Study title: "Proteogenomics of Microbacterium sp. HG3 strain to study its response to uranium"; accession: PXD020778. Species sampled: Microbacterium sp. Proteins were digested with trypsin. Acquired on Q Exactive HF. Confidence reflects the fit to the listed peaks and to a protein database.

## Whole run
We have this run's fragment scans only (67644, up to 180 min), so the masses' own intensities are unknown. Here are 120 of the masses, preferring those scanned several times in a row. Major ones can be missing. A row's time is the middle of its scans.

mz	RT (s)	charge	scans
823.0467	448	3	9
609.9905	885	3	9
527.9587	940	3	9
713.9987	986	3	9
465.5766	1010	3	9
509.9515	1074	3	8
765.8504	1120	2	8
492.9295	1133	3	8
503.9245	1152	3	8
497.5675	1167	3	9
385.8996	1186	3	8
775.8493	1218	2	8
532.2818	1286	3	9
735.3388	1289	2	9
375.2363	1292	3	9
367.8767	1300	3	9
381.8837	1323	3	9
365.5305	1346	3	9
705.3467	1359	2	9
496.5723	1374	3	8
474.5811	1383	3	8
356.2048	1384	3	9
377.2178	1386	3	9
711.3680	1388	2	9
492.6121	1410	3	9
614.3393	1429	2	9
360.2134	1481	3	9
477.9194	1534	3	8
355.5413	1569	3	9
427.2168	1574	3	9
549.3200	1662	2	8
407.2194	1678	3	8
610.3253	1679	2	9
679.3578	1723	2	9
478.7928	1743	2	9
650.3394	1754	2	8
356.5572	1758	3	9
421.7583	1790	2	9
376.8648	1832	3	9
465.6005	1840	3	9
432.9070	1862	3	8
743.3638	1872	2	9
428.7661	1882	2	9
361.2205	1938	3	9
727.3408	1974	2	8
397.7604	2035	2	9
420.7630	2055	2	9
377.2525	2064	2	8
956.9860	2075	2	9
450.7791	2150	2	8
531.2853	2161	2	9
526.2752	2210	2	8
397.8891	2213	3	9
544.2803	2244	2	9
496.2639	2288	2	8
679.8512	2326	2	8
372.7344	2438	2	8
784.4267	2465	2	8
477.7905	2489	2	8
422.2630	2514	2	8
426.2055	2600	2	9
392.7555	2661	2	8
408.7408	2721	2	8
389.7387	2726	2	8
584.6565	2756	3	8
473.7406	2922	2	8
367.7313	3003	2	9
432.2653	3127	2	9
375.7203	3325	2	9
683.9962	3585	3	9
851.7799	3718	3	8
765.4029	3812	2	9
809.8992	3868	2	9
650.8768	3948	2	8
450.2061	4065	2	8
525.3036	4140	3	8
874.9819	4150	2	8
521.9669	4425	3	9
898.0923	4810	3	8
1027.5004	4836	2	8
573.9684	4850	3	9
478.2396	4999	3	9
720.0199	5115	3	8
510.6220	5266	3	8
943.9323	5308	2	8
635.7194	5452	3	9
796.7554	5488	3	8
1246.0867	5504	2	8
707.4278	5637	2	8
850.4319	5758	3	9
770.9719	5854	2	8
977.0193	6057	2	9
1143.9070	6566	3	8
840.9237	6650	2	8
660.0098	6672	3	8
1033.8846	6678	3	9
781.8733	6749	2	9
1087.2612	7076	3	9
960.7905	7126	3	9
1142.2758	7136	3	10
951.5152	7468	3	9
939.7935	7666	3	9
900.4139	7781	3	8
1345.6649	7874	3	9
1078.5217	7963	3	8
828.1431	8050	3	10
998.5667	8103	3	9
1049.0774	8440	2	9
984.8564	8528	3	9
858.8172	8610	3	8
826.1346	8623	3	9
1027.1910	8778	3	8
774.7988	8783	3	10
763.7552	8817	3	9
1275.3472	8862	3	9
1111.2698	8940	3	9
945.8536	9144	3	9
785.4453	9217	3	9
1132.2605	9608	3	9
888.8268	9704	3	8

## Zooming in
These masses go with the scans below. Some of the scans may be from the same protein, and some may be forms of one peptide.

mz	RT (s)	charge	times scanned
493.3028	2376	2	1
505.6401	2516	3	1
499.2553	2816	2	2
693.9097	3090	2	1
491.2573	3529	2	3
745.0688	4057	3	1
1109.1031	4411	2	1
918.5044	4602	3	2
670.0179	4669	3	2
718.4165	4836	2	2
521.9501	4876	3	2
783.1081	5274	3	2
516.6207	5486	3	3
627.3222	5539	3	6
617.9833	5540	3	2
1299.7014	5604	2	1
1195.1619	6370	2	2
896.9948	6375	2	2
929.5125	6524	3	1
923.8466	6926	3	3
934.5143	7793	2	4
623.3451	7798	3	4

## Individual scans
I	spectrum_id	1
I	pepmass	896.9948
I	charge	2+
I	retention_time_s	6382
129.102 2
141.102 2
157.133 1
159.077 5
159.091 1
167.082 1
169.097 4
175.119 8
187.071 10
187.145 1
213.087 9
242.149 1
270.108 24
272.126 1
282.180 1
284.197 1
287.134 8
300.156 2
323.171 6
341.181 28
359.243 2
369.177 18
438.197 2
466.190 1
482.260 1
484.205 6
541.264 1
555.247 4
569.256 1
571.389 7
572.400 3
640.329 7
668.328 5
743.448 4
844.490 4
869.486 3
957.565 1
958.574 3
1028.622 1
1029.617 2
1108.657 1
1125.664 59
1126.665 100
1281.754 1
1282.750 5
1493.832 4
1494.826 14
Likeliest peptide: DALPDGVPALTGDVLAIR
P(correct): 0.99
Close rivals: none
Source protein: UDP-N-acetylglucosamine 1-carboxyvinyltransferase (murA, A0ACD4B1I0, Microbacterium maritypicum)
Assigned peaks: {"1125.664": "y11", "270.108": "PDG internal", "369.177": "PDGV internal", "187.071": "b2", "175.119": "y1", "640.329": "a7", "571.389": "y5", "668.328": "b7", "159.077": "a2", "844.490": "y8", "1493.832": "y15", "743.448": "y7", "359.243": "y3", "300.156": "b3", "569.256": "b6", "957.565": "y9", "1281.754": "y13", "284.197": "VLA internal", "272.126": "DGV internal", "282.180": "ALP internal", "541.264": "a6", "1028.622": "y10"}

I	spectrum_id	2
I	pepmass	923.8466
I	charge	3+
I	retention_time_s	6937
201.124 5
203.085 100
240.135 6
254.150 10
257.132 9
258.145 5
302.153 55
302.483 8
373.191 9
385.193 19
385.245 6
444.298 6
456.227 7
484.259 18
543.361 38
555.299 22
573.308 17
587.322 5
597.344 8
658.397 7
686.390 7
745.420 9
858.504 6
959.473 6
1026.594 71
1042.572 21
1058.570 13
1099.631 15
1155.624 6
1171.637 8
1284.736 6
Likeliest peptide: AMVASLLGETVSTLRDVPAISDVAVVR
P(correct): 0.90
Close rivals: none
Source protein: UDP-N-acetylglucosamine 1-carboxyvinyltransferase (murA, A0ACD4B1I0, Microbacterium maritypicum)
Assigned peaks: {"203.085": "b2", "1026.594": "y10", "302.153": "b3", "543.361": "y5", "555.299": "b6-H2O", "1042.572": "y20++", "573.308": "b6", "373.191": "b4", "745.420": "y7", "686.390": "b7", "658.397": "a7", "858.504": "y8", "444.298": "y4", "385.245": "ASLL internal", "240.135": "VAS-H2O internal", "258.145": "VAS internal", "201.124": "SL internal"}

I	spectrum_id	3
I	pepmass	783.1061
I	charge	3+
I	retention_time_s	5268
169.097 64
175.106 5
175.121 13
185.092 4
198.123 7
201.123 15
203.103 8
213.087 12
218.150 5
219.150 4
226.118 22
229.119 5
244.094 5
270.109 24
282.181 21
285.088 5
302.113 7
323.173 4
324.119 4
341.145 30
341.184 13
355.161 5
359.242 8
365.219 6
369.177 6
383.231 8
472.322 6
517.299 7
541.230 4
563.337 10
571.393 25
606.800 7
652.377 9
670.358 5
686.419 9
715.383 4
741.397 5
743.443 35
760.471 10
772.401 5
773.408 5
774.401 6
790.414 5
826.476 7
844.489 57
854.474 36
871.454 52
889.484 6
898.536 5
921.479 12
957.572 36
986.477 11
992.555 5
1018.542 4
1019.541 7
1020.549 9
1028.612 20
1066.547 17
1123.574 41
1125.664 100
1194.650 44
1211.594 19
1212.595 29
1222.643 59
Compared with scan 1, this peptide measures about 554.32 Da heavier. The peaks in common include that scan's y1, y3, y5, y7, y8, y9, y10 and y11. Moved by the same mass: scan 1's b2 to 741.397 (b7 here), b3 to 854.474 (b8 here), b6 to 1123.574 (b11 here), b7 to 1222.643 (b12 here).
Likeliest peptide: TTPVRDALPDGVPALTGDVLAIR
P(correct): 0.99
Close rivals: none
Source protein: UDP-N-acetylglucosamine 1-carboxyvinyltransferase (murA, A0ACD4B1I0, Microbacterium maritypicum)
Assigned peaks: {"1125.664": "y11", "169.097": "PA internal", "1222.643": "b12", "844.489": "y8", "1194.650": "a12", "1123.574": "b11", "957.572": "y9", "854.474": "b8", "743.443": "y7", "571.393": "y5", "270.109": "PDG internal", "282.181": "ALP internal", "1028.612": "y10", "1066.547": "b10", "175.121": "y1", "213.087": "PD internal", "563.337": "y11++", "686.419": "y6", "652.377": "PVRDAL internal", "203.103": "b2", "359.242": "y3", "383.231": "PALT internal", "826.476": "y8-H2O", "472.322": "y4", "369.177": "PDGV internal", "741.397": "b7", "175.106": "a2", "670.358": "b6", "185.092": "b2-H2O"}
Another precursor seems to contribute: FTGGIGTVGVFVPQDPGAEGELAK, 3+, precursor 782.74. Ions: y2 218.150, y5 517.299, y8 774.401, b9 790.414, y9 871.454, b10 889.484, y10 986.477, y12 1211.594

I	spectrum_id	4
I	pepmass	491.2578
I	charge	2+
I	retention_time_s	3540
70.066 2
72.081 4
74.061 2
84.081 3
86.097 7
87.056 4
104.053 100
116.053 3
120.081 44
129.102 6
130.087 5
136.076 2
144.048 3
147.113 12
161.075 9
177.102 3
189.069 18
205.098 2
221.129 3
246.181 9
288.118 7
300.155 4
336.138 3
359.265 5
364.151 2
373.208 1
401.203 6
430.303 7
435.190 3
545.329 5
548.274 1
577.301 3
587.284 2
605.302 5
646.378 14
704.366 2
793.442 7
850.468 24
Likeliest peptide: MGFTDALVK
P(correct): 0.99
Close rivals: none
Source protein: UDP-N-acetylglucosamine 1-carboxyvinyltransferase (murA, A0ACD4B1I0, Microbacterium maritypicum)
Assigned peaks: {"104.053": "immonium M", "120.081": "immonium F", "850.468": "y8", "189.069": "b2", "646.378": "y6", "147.113": "y1", "246.181": "y2", "161.075": "a2", "793.442": "y7", "86.097": "immonium L/I", "430.303": "y4", "288.118": "TDA internal", "129.102": "y1-H2O", "401.203": "TDAL internal", "130.087": "y1-NH3", "545.329": "y5", "359.265": "y3", "300.155": "DAL internal", "72.081": "immonium V", "84.081": "immonium K-NH3", "177.102": "GF-CO internal", "336.138": "b3", "435.190": "FTDA internal", "364.151": "FTD internal", "205.098": "GF internal", "74.061": "immonium T"}

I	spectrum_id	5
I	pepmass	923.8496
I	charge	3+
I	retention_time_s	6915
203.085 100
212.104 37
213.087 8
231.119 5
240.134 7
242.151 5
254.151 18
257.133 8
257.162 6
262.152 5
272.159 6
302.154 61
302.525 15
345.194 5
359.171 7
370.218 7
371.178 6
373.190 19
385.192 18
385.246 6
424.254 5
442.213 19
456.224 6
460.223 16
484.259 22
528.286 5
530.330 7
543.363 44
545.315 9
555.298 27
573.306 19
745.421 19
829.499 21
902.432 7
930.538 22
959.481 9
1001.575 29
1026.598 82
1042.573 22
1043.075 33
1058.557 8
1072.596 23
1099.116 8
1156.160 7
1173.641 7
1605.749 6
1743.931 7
The same precursor as scan 2 and at about the same time. Recurring here: that scan's b2, b3, b4, b6, y5, y7, y10 and y20++.
Likeliest peptide: AMVASLLGETVSTLRDVPAISDVAVVR
P(correct): 0.90
Close rivals: none
Source protein: UDP-N-acetylglucosamine 1-carboxyvinyltransferase (murA, A0ACD4B1I0, Microbacterium maritypicum)
Assigned peaks: {"203.085": "b2", "1026.598": "y10", "302.154": "b3", "543.363": "y5", "1043.075": "y20++ iso1", "555.298": "b6-H2O", "1042.573": "y20++", "573.306": "b6", "745.421": "y7", "373.190": "b4", "442.213": "b5-H2O", "254.151": "ASL-H2O internal", "460.223": "b5", "545.315": "a6", "1099.116": "y21++", "1743.931": "b17", "385.246": "ASLL internal", "272.159": "ASL internal", "257.162": "y2-NH3", "345.194": "a4", "231.119": "MV internal"}

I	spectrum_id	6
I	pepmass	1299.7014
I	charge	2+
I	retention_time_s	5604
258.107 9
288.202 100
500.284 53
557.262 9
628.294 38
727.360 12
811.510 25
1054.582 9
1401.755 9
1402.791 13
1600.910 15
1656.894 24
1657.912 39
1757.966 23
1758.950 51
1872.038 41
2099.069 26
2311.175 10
Likeliest peptide: DLEQAAVITGPTPLHGADIVVPDLR as its M+1 isotope
P(correct): 0.90
Close rivals: none
Source protein: UDP-N-acetylglucosamine 1-carboxyvinyltransferase (murA, A0ACD4B1I0, Microbacterium maritypicum)
Assigned peaks: {"288.202": "y2", "500.284": "y4", "628.294": "b6", "811.510": "y7", "1656.894": "y16", "1757.966": "y17", "727.360": "b7", "557.262": "b5", "258.107": "EQ internal", "1054.582": "y10"}

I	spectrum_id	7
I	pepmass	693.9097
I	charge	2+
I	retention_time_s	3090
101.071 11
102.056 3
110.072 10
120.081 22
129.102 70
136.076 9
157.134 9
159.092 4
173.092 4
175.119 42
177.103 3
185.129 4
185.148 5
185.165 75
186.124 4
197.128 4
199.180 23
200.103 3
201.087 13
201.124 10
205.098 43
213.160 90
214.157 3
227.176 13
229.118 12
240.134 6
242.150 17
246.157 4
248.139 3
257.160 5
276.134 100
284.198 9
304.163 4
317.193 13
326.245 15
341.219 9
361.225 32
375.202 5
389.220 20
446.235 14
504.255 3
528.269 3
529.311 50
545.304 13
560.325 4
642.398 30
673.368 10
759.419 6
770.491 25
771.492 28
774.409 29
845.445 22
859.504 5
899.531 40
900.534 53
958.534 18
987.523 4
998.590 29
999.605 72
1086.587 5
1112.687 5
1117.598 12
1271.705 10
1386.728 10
Likeliest peptide: FGAIVEKLPSGIR
P(correct): 0.99
Close rivals: none
Source protein: UDP-N-acetylglucosamine 1-carboxyvinyltransferase (murA, A0ACD4B1I0, Microbacterium maritypicum)
Assigned peaks: {"276.134": "b3", "529.311": "y5", "205.098": "b2", "175.119": "y1", "899.531": "y8", "361.225": "a4", "642.398": "y6", "770.491": "y7", "120.081": "immonium F", "389.220": "b4", "242.150": "GAI internal", "341.219": "GAIV internal", "284.198": "AIV internal", "248.139": "a3", "102.056": "immonium E", "177.103": "a2"}

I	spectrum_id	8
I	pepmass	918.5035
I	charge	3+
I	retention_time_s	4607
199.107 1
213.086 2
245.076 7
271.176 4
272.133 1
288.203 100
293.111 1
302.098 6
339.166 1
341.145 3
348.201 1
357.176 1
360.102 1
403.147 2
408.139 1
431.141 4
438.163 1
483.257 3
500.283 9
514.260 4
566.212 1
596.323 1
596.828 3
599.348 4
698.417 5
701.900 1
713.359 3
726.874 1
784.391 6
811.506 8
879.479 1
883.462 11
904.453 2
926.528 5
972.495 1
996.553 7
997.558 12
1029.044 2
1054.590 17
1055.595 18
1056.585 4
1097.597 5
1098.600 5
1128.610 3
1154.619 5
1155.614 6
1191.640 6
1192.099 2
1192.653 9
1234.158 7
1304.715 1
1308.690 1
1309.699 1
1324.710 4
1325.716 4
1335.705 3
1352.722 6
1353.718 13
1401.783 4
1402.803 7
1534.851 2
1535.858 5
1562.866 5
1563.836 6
Likeliest peptide: RDLEQAAVITGPTPLHGADIVVPDLR
P(correct): 0.99
Close rivals: none
Source protein: UDP-N-acetylglucosamine 1-carboxyvinyltransferase (murA, A0ACD4B1I0, Microbacterium maritypicum)
Assigned peaks: {"288.203": "y2", "1055.595": "y10 iso1", "1054.590": "y10", "997.558": "y9", "883.462": "b8", "500.283": "y4", "811.506": "y7", "996.553": "b9", "1352.722": "b13", "1155.614": "b11 iso1", "1191.640": "y11", "784.391": "b7", "1562.866": "b15", "1154.619": "b11", "926.528": "y8", "1098.600": "b10 iso1", "1097.597": "b10", "698.417": "y6", "599.348": "y5", "1056.585": "y21++", "1401.783": "y13", "271.176": "y2-NH3", "514.260": "b4", "483.257": "y4-NH3", "1335.705": "b13-NH3", "713.359": "b6", "1534.851": "a15", "213.086": "PD internal", "596.323": "y11++", "348.201": "PLH internal", "272.133": "b2", "199.107": "PT internal", "879.479": "y17++", "357.176": "b6++", "1304.715": "y12"}

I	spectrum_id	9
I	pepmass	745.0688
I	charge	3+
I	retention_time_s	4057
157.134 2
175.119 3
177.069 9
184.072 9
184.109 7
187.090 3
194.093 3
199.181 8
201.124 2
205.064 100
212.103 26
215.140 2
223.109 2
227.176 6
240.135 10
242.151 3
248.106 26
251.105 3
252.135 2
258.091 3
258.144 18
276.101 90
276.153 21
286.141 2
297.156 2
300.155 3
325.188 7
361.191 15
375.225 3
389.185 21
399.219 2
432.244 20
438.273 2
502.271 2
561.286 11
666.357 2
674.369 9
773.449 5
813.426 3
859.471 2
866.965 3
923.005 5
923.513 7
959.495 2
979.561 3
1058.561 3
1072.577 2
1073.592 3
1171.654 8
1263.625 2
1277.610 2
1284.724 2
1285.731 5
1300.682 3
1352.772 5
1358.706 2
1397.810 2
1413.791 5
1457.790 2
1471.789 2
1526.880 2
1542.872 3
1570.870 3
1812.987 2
Likeliest peptide: M(+15.99)GAIISYEPNRVIVIEGVEK
P(correct): 0.99
Close rivals: none
Source protein: UDP-N-acetylglucosamine 1-carboxyvinyltransferase (murA, A0ACD4B1I0, Microbacterium maritypicum)
Assigned peaks: {"205.064": "b2", "276.101": "b3", "248.106": "a3", "212.103": "b3-CH4SO", "389.185": "b4", "276.153": "y2", "432.244": "y4", "258.144": "y2-H2O", "361.191": "a4", "561.286": "y5", "177.069": "a2", "674.369": "y6", "199.181": "II-CO internal", "923.513": "y16++ iso1", "325.188": "b4-CH4SO", "227.176": "II internal", "773.449": "y7", "1352.772": "y12", "923.005": "y16++", "979.561": "y17++", "300.155": "IEG internal", "242.151": "GAI internal", "251.105": "SY internal", "375.225": "y3", "258.091": "b3-H2O", "438.273": "b5-CH4SO", "201.124": "IS internal", "286.141": "EGV internal", "223.109": "SY-CO internal", "502.271": "b5"}

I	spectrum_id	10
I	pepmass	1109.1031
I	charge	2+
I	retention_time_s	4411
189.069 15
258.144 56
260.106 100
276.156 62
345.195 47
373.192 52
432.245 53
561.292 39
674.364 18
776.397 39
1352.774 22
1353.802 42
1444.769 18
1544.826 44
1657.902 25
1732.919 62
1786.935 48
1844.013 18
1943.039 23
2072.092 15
Compared with scan 9, this peptide measures about 15.99 Da lighter. Recurring here: that scan's y2, y4, y5, y6 and y12. Shifted by that mass: that scan's b2 to 189.069, b3 to 260.106, b4 to 373.192.
Likeliest peptide: MGAIISYEPNRVIVIEGVEK
P(correct): 0.90
Close rivals: none
Source protein: UDP-N-acetylglucosamine 1-carboxyvinyltransferase (murA, A0ACD4B1I0, Microbacterium maritypicum)
Assigned peaks: {"260.106": "b3", "276.156": "y2", "258.144": "y2-H2O", "432.245": "y4", "373.192": "b4", "345.195": "a4", "561.292": "y5", "1352.774": "y12", "674.364": "y6", "1444.769": "b13", "189.069": "b2"}

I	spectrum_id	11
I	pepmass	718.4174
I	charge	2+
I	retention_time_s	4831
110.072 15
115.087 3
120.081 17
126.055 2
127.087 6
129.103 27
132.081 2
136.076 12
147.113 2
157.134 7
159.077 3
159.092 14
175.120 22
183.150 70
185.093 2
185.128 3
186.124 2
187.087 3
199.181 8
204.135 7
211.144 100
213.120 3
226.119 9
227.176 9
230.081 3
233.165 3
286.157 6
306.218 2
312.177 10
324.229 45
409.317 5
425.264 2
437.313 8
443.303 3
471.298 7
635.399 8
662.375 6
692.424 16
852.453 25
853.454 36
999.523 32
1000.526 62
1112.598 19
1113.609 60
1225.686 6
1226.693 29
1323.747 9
Likeliest peptide: IPILFC(+57.02)GPLLHR
P(correct): 0.99
Close rivals: none
Source protein: UDP-N-acetylglucosamine 1-carboxyvinyltransferase (murA, A0ACD4B1I0, Microbacterium maritypicum)
Assigned peaks: {"211.144": "b2", "183.150": "a2", "324.229": "b3", "999.523": "y8", "852.453": "y7", "175.120": "y1", "1112.598": "y9", "120.081": "immonium F", "692.424": "y6", "110.072": "immonium H", "312.177": "y2", "227.176": "IL internal", "437.313": "b4", "199.181": "IL-CO internal", "635.399": "y5", "471.298": "PILF internal", "1225.686": "y10", "409.317": "a4", "306.218": "b3-H2O", "425.264": "y3"}

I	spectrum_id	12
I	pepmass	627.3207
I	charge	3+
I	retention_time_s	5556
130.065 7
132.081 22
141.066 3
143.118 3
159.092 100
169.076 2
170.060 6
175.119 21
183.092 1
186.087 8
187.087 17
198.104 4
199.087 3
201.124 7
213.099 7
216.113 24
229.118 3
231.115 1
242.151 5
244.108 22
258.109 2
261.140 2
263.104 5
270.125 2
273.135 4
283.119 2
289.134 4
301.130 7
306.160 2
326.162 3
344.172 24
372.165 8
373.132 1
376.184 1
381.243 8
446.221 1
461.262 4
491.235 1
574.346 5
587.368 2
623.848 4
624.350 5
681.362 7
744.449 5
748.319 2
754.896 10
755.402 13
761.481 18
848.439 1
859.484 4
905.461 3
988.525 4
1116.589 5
Likeliest peptide: AGGWFDIQEDGILFRR
P(correct): 0.90
Close rivals: none
Source protein: UDP-N-acetylglucosamine 1-carboxyvinyltransferase (murA, A0ACD4B1I0, Microbacterium maritypicum)
Assigned peaks: {"159.092": "immonium W", "216.113": "GW-CO internal", "344.172": "a4", "244.108": "GW internal", "175.119": "y1", "761.481": "y6", "755.402": "y12++ iso1", "754.896": "y12++", "381.243": "y6++", "186.087": "b3", "372.165": "b4", "201.124": "DI-CO internal", "301.130": "GGW internal", "681.362": "y11++", "574.346": "y4-NH3", "1116.589": "y9-NH3", "744.449": "y6-NH3", "263.104": "FD internal", "624.350": "y10++ iso1", "242.151": "IQ internal", "623.848": "y10++", "988.525": "y8-NH3", "461.262": "y3-NH3", "859.484": "y7-NH3", "229.118": "DI internal", "258.109": "QE internal", "376.184": "FDI internal"}

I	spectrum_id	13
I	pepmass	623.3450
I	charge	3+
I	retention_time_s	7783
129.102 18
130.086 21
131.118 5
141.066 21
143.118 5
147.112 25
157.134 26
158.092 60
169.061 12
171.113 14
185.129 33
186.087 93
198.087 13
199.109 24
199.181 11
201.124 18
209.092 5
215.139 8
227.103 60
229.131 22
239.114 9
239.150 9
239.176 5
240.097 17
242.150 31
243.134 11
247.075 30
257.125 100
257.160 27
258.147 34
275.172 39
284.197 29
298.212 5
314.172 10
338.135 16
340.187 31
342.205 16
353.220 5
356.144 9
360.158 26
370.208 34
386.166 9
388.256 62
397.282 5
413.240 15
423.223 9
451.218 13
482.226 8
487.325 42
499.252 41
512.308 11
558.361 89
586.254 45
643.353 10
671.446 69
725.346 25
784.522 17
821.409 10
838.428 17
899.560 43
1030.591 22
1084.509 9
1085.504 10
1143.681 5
Likeliest peptide: NAAIEPEIMDLIAVLQK
P(correct): 0.99
Close rivals: none
Source protein: UDP-N-acetylglucosamine 1-carboxyvinyltransferase (murA, A0ACD4B1I0, Microbacterium maritypicum)
Assigned peaks: {"257.125": "b3", "186.087": "b2", "558.361": "y5", "671.446": "y6", "388.256": "y3", "158.092": "a2", "227.103": "EP internal", "586.254": "PEIMD internal", "899.560": "y8", "487.325": "y4", "499.252": "b5", "275.172": "y2", "258.147": "y2-NH3", "370.208": "b4", "185.129": "AI internal", "340.187": "IEP internal", "242.150": "LQ internal", "247.075": "MD internal", "284.197": "IAV internal", "257.160": "y2-H2O", "157.134": "AI-CO internal", "360.158": "IMD internal", "147.112": "y1", "725.346": "b7", "199.109": "EP-CO internal", "1030.591": "y9", "229.131": "a3", "130.086": "y1-NH3", "129.102": "y1-H2O", "240.097": "b3-NH3", "784.522": "y7", "838.428": "b8", "342.205": "DLI internal", "338.135": "EPE-H2O internal", "413.240": "DLIA internal", "171.113": "AV internal", "169.061": "b2-NH3", "243.134": "IE internal", "821.409": "b8-NH3", "314.172": "AIE internal", "356.144": "EPE internal", "239.114": "b3-H2O", "215.139": "IE-CO internal", "482.226": "b5-NH3", "397.282": "LIAV internal", "209.092": "EP-H2O internal", "1143.681": "y10", "298.212": "LIA internal", "143.118": "AV-CO internal"}

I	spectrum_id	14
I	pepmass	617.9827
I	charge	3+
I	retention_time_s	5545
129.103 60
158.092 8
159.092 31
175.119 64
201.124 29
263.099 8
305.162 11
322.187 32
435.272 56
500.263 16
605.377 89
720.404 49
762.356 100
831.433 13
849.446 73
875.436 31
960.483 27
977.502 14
Likeliest peptide: KAGGWFDIQEDGILFR
P(correct): 0.99
Close rivals: none
Source protein: UDP-N-acetylglucosamine 1-carboxyvinyltransferase (murA, A0ACD4B1I0, Microbacterium maritypicum)
Assigned peaks: {"762.356": "b7", "605.377": "y5", "849.446": "y7", "175.119": "y1", "435.272": "y3", "720.404": "y6", "322.187": "y2", "159.092": "immonium W", "875.436": "b8", "960.483": "y8-NH3", "500.263": "b5", "977.502": "y8", "831.433": "y7-H2O", "305.162": "y2-NH3", "158.092": "y1-NH3"}

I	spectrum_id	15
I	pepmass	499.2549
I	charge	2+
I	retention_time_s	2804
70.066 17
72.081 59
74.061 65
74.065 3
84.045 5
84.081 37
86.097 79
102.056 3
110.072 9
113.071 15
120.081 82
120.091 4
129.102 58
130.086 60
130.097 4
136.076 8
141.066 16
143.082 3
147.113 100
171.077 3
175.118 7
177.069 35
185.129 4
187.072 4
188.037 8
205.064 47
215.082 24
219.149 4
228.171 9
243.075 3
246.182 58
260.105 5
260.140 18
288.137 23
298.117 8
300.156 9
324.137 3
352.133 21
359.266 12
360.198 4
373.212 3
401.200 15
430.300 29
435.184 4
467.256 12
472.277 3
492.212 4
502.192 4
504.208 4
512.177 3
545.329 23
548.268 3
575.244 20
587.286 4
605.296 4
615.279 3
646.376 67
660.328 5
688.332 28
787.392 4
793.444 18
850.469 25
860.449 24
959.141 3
Compared with scan 4, the neutral mass is about 15.99 Da heavier. The peaks in common include that scan's y1, y2, y3, y4, y5, y6, y7 and y8. Moved by the same mass: that scan's b2 to 205.064, b3 to 352.133.
Likeliest peptide: M(+15.99)GFTDALVK
P(correct): 0.99
Close rivals: none
Source protein: UDP-N-acetylglucosamine 1-carboxyvinyltransferase (murA, A0ACD4B1I0, Microbacterium maritypicum)
Assigned peaks: {"147.113": "y1", "120.081": "immonium F", "86.097": "immonium L/I", "646.376": "y6", "74.061": "immonium T", "130.086": "y1-NH3", "72.081": "immonium V", "129.102": "y1-H2O", "246.182": "y2", "205.064": "b2", "84.081": "immonium K-NH3", "177.069": "a2", "430.300": "y4", "688.332": "b7-CH4SO", "850.469": "y8", "545.329": "y5", "352.133": "b3", "575.244": "b6-CH4SO", "793.444": "y7", "141.066": "b2-CH4SO", "401.200": "TDAL internal", "467.256": "precursor-CH4SO++", "359.266": "y3", "228.171": "y2-H2O", "300.156": "DAL internal", "435.184": "FTDA internal", "504.208": "b5-CH4SO", "185.129": "AL internal", "187.072": "DA internal", "324.137": "a3"}

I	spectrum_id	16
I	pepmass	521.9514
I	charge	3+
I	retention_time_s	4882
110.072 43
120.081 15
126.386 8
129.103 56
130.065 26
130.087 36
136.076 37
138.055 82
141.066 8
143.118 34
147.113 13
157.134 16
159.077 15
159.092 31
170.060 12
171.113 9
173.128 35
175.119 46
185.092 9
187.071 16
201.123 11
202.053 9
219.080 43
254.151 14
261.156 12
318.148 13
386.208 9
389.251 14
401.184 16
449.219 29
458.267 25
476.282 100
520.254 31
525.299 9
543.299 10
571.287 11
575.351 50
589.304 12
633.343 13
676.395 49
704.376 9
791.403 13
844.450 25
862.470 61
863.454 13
Likeliest peptide: AM(+15.99)VASLLGETVSTLR
P(correct): 0.99
Close rivals: none
Source protein: UDP-N-acetylglucosamine 1-carboxyvinyltransferase (murA, A0ACD4B1I0, Microbacterium maritypicum)
Assigned peaks: {"476.282": "y4", "862.470": "y8", "575.351": "y5", "676.395": "y6", "175.119": "y1", "219.080": "b2", "844.450": "y8-H2O", "458.267": "y4-H2O", "254.151": "b3-CH4SO", "389.251": "y3", "318.148": "b3", "589.304": "b6", "571.287": "b6-H2O", "525.299": "b6-CH4SO"}
Another precursor seems to contribute: TTTAVNIASALAGMGGK, 3+, precursor 521.61. Ions: y1 147.113, y3 261.156, y5 449.219, y6 520.254, y7 633.343, y8 704.376, y9 791.403

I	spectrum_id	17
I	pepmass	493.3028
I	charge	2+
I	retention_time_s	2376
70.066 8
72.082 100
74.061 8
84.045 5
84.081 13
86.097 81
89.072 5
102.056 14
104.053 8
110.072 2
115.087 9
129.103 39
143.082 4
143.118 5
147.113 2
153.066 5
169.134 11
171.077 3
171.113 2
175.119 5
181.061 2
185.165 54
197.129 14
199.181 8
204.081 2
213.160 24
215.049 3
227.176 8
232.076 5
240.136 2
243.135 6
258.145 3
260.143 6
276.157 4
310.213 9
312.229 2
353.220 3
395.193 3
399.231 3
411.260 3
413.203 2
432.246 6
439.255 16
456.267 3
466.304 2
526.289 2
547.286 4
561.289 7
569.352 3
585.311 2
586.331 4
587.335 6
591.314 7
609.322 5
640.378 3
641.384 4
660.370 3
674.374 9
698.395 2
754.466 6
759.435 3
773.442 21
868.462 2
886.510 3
Against scan 10, the neutral mass is about 1231.60 Da lighter. Shared peaks include that scan's y2, y4, y5 and y6.
Likeliest peptide: VIVIEGVEK
P(correct): 0.99
Close rivals: none
Source protein: UDP-N-acetylglucosamine 1-carboxyvinyltransferase (murA, A0ACD4B1I0, Microbacterium maritypicum)
Assigned peaks: {"72.082": "immonium V", "86.097": "immonium L/I", "185.165": "a2", "129.103": "y1-H2O", "213.160": "b2", "773.442": "y7", "102.056": "immonium E", "84.081": "immonium K-NH3", "674.374": "y6", "561.289": "y5", "243.135": "IE internal", "432.246": "y4", "84.045": "immonium E-H2O", "276.157": "y2", "258.145": "y2-H2O", "147.113": "y1", "312.229": "b3"}

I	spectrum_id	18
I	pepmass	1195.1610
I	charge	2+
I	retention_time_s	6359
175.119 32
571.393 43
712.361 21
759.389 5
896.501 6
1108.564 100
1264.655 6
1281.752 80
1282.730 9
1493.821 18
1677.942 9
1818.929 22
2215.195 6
Against scan 3, the neutral mass is about 42.01 Da heavier. Recurring here: scan 3's y1 and y5. Shifted by that mass: that scan's b6 to 712.361, b10 to 1108.564, b12 to 1264.655.
Likeliest peptide: (+42.01)-TTPVRDALPDGVPALTGDVLAIR
P(correct): 0.90
Close rivals: none
Source protein: UDP-N-acetylglucosamine 1-carboxyvinyltransferase (murA, A0ACD4B1I0, Microbacterium maritypicum)
Assigned peaks: {"1108.564": "b10", "1281.752": "y13", "571.393": "y5", "175.119": "y1", "1818.929": "b18", "712.361": "b6", "1493.821": "y15", "1677.942": "y17", "2215.195": "b22", "1264.655": "b12"}

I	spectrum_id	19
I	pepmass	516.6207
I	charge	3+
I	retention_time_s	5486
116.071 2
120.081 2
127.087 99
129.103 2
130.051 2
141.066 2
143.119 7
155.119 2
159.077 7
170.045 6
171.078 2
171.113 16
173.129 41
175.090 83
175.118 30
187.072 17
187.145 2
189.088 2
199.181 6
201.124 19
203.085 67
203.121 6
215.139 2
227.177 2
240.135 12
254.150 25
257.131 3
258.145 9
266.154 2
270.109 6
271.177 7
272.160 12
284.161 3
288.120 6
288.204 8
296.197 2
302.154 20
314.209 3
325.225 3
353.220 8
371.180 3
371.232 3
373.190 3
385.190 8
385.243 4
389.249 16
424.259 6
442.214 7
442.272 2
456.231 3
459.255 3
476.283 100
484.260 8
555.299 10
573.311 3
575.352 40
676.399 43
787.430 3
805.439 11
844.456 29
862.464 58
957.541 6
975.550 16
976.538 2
Compared with scan 16, this peptide measures about 15.99 Da lighter. The peaks in common include that scan's y1, y3, y4, y5, y6 and y8. Shifted by that mass: scan 16's b2 to 203.085, b3 to 302.154, b6 to 573.311.
Likeliest peptide: AMVASLLGETVSTLR
P(correct): 0.99
Close rivals: none
Source protein: UDP-N-acetylglucosamine 1-carboxyvinyltransferase (murA, A0ACD4B1I0, Microbacterium maritypicum)
Assigned peaks: {"476.283": "y4", "175.090": "a2", "203.085": "b2", "862.464": "y8", "676.399": "y6", "173.129": "SL-CO internal", "575.352": "y5", "175.118": "y1", "844.456": "y8-H2O", "254.150": "ASL-H2O internal", "302.154": "b3", "201.124": "SL internal", "187.072": "GE internal", "389.249": "y3", "171.113": "VA internal", "975.550": "y9", "272.160": "ASL internal", "240.135": "VAS-H2O internal", "805.439": "y7", "555.299": "b6-H2O", "258.145": "VAS internal", "288.204": "y2", "159.077": "AS internal", "143.119": "VA-CO internal", "271.177": "y2-NH3", "442.214": "b5-H2O", "957.541": "y9-H2O", "270.109": "GET-H2O internal", "199.181": "LL-CO internal", "288.120": "GET internal", "385.243": "ASLL internal", "373.190": "b4", "787.430": "y7-H2O", "314.209": "SLL internal", "371.232": "VASL internal", "573.311": "b6", "459.255": "y4-NH3", "296.197": "SLL-H2O internal", "227.177": "LL internal", "189.088": "ST internal", "141.066": "AS-H2O internal", "187.145": "TL-CO internal", "171.078": "ST-H2O internal", "215.139": "TL internal"}

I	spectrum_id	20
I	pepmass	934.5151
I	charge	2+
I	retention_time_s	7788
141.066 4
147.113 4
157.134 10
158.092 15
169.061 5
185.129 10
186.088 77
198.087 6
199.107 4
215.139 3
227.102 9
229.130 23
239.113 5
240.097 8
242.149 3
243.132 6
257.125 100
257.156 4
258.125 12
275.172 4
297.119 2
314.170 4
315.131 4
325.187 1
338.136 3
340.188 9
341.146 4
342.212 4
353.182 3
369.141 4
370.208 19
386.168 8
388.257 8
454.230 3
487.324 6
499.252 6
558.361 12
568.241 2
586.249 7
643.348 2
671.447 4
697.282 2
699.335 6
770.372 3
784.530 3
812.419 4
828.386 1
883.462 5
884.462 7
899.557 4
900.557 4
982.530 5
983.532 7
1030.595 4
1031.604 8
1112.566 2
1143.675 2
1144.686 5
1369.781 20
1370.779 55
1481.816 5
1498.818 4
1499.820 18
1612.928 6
The same neutral mass as scan 13, in a different charge state and at about the same time. Shared peaks include scan 13's y3, y4, y5, y6, y7, y8, y9 and y10.
Likeliest peptide: NAAIEPEIMDLIAVLQK
P(correct): 0.99
Close rivals: none
Source protein: UDP-N-acetylglucosamine 1-carboxyvinyltransferase (murA, A0ACD4B1I0, Microbacterium maritypicum)
Assigned peaks: {"257.125": "b3", "186.088": "b2", "229.130": "a3", "1369.781": "y12", "370.208": "b4", "158.092": "a2", "558.361": "y5", "185.129": "AI internal", "157.134": "AI-CO internal", "340.188": "IEP internal", "227.102": "EP internal", "388.257": "y3", "240.097": "b3-NH3", "699.335": "PEIMDL internal", "499.252": "b5", "487.324": "y4", "169.061": "b2-NH3", "239.113": "b3-H2O", "275.172": "y2", "314.170": "AIE internal", "1030.595": "y9", "671.447": "y6", "147.113": "y1", "342.212": "a4", "900.557": "y8 iso1", "199.107": "EP-CO internal", "899.557": "y8", "1498.818": "y13", "242.149": "LQ internal", "784.530": "y7", "353.182": "b4-NH3", "1143.675": "y10"}

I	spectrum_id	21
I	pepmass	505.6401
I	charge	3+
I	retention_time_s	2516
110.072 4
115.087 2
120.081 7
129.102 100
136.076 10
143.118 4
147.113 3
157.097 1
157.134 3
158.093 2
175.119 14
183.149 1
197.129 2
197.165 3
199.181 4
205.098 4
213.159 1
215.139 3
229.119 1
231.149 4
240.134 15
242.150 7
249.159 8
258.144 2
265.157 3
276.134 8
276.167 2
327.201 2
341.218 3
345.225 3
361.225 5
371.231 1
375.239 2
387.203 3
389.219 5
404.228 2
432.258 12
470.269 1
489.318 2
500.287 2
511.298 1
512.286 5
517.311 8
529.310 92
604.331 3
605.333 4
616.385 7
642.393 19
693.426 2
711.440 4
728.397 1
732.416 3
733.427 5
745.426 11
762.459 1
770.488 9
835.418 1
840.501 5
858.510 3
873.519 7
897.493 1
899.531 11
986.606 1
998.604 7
Relative to scan 7, this peptide measures about 128.09 Da heavier. Recurring here: scan 7's y1, y5, y6, y7 and y8. Shifted by that mass: scan 7's b3 to 404.228 (b4 here), b4 to 517.311 (b5 here).
Likeliest peptide: KFGAIVEKLPSGIR
P(correct): 0.99
Close rivals: none
Source protein: UDP-N-acetylglucosamine 1-carboxyvinyltransferase (murA, A0ACD4B1I0, Microbacterium maritypicum)
Assigned peaks: {"529.310": "y5", "642.393": "y6", "240.134": "EK-H2O internal", "175.119": "y1", "432.258": "y4", "899.531": "y8", "745.426": "b7", "770.488": "y7", "276.134": "FGA internal", "517.311": "b5", "873.519": "b8", "120.081": "immonium F", "242.150": "GAI internal", "998.604": "y9", "616.385": "b6", "389.219": "FGAI internal", "512.286": "y5-NH3", "205.098": "FG internal", "265.157": "y5++", "341.218": "GAIV internal", "387.203": "b4-NH3", "345.225": "y3", "276.167": "b2", "500.287": "b5-NH3", "258.144": "EK internal", "489.318": "a5", "158.093": "y1-NH3", "404.228": "b4", "511.298": "y5-H2O", "728.397": "b7-NH3", "229.119": "VE internal", "371.231": "EKL internal", "213.159": "IV internal", "986.606": "b9"}

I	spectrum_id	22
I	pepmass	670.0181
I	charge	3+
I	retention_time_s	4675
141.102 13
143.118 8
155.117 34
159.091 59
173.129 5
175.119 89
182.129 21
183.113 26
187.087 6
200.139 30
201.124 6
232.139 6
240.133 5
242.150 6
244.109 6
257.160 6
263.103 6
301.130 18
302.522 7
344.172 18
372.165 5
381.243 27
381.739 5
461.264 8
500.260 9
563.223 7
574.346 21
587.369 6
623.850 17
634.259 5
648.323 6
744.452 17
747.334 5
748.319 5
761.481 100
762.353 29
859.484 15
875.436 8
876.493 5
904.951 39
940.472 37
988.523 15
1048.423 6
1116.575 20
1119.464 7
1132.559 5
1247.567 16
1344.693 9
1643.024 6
Against scan 12, this peptide measures about 128.09 Da heavier. The peaks in common include scan 12's y1, y6, y6++ and y10++. Shifted by that mass: scan 12's b4 to 500.260 (b5 here).
Likeliest peptide: KAGGWFDIQEDGILFRR
P(correct): 0.99
Close rivals: none
Source protein: UDP-N-acetylglucosamine 1-carboxyvinyltransferase (murA, A0ACD4B1I0, Microbacterium maritypicum)
Assigned peaks: {"761.481": "y6", "175.119": "y1", "159.091": "immonium W", "904.951": "y15++", "940.472": "y16++", "200.139": "b2", "762.353": "b7", "381.243": "y6++", "183.113": "b2-NH3", "574.346": "y4-NH3", "182.129": "b2-H2O", "1116.575": "y9-NH3", "301.130": "GGW internal", "744.452": "y6-NH3", "623.850": "y10++", "1247.567": "b11", "988.523": "y8-NH3", "859.484": "y7-NH3", "500.260": "b5", "1344.693": "y11-NH3", "461.264": "y3-NH3", "875.436": "b8", "242.150": "IQ internal", "244.109": "GW internal", "257.160": "b3", "263.103": "FD internal", "1132.559": "b10", "876.493": "y7", "372.165": "AGGW internal", "240.133": "b3-NH3"}

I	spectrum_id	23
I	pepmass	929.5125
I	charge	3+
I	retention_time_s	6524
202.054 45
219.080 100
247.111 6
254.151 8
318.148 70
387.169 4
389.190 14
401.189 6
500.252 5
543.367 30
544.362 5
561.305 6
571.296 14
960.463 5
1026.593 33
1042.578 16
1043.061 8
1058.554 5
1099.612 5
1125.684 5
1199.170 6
Likeliest peptide: AM(+15.99)VASLLGETVSTLRDVPAISDVAVVR as its M+1 isotope
P(correct): 0.90
Close rivals: none
Source protein: UDP-N-acetylglucosamine 1-carboxyvinyltransferase (murA, A0ACD4B1I0, Microbacterium maritypicum)
Assigned peaks: {"219.080": "b2", "318.148": "b3", "1026.593": "y10", "543.367": "y5", "1042.578": "y20++", "571.296": "b6-H2O", "389.190": "b4", "254.151": "b3-CH4SO", "1199.170": "y23++", "247.111": "M(+15.99)V internal", "1125.684": "y11"}

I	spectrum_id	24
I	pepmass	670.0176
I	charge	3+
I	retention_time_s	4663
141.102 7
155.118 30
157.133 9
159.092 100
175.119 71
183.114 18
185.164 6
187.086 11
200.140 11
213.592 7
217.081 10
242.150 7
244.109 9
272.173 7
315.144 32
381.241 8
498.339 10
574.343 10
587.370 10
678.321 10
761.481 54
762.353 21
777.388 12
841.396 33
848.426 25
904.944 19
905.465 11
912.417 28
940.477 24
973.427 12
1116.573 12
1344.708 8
Same precursor as scan 22 and at about the same time. Recurring here: scan 22's b2, b7, y1, y6, y6++, y15++ and y16++.
Likeliest peptide: KAGGWFDIQEDGILFRR
P(correct): 0.90
Close rivals: none
Source protein: UDP-N-acetylglucosamine 1-carboxyvinyltransferase (murA, A0ACD4B1I0, Microbacterium maritypicum)
Assigned peaks: {"159.092": "immonium W", "175.119": "y1", "761.481": "y6", "940.477": "y16++", "762.353": "b7", "904.944": "y15++", "183.114": "b2-NH3", "1116.573": "y9-NH3", "200.140": "b2", "574.343": "y4-NH3", "244.109": "GW internal", "381.241": "y6++", "1344.708": "y11-NH3", "242.150": "IQ internal"}

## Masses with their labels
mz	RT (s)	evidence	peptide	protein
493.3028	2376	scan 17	VIVIEGVEK	murA
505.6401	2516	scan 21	KFGAIVEKLPSGIR	murA
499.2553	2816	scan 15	M(+15.99)GFTDALVK	murA
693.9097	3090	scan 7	FGAIVEKLPSGIR	murA
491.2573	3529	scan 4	MGFTDALVK	murA
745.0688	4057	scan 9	M(+15.99)GAIISYEPNRVIVIEGVEK	murA
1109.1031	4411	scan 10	MGAIISYEPNRVIVIEGVEK	murA
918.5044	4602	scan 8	RDLEQAAVITGPTPLHGADIVVPDLR	murA
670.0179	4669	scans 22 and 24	KAGGWFDIQEDGILFRR	murA
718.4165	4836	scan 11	IPILFC(+57.02)GPLLHR	murA
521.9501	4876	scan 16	AM(+15.99)VASLLGETVSTLR	murA
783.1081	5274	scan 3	TTPVRDALPDGVPALTGDVLAIR	murA
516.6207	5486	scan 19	AMVASLLGETVSTLR	murA
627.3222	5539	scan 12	AGGWFDIQEDGILFRR	murA
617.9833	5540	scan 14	KAGGWFDIQEDGILFR	murA
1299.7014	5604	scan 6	DLEQAAVITGPTPLHGADIVVPDLR as its M+1 isotope	murA
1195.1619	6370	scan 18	(+42.01)-TTPVRDALPDGVPALTGDVLAIR	murA
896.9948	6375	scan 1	DALPDGVPALTGDVLAIR	murA
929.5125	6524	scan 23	AM(+15.99)VASLLGETVSTLRDVPAISDVAVVR as its M+1 isotope	murA
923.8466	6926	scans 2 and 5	AMVASLLGETVSTLRDVPAISDVAVVR	murA
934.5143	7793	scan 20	NAAIEPEIMDLIAVLQK	murA
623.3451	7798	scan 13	NAAIEPEIMDLIAVLQK	murA

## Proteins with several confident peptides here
- Scans 1, 2, 3, 4, 5, 6, 7, 8, 9, 10, 11, 12, 13, 14, 15, 16, 17, 18, 19, 20, 21, 22, 23 and 24: 16 peptides of UDP-N-acetylglucosamine 1-carboxyvinyltransferase (murA, A0ACD4B1I0, Microbacterium maritypicum). These scans cover residues 2-24, 45-71, 114-125, 153-166, 207-243, 291-307, 354-362 and 384-409 of its 455 residues.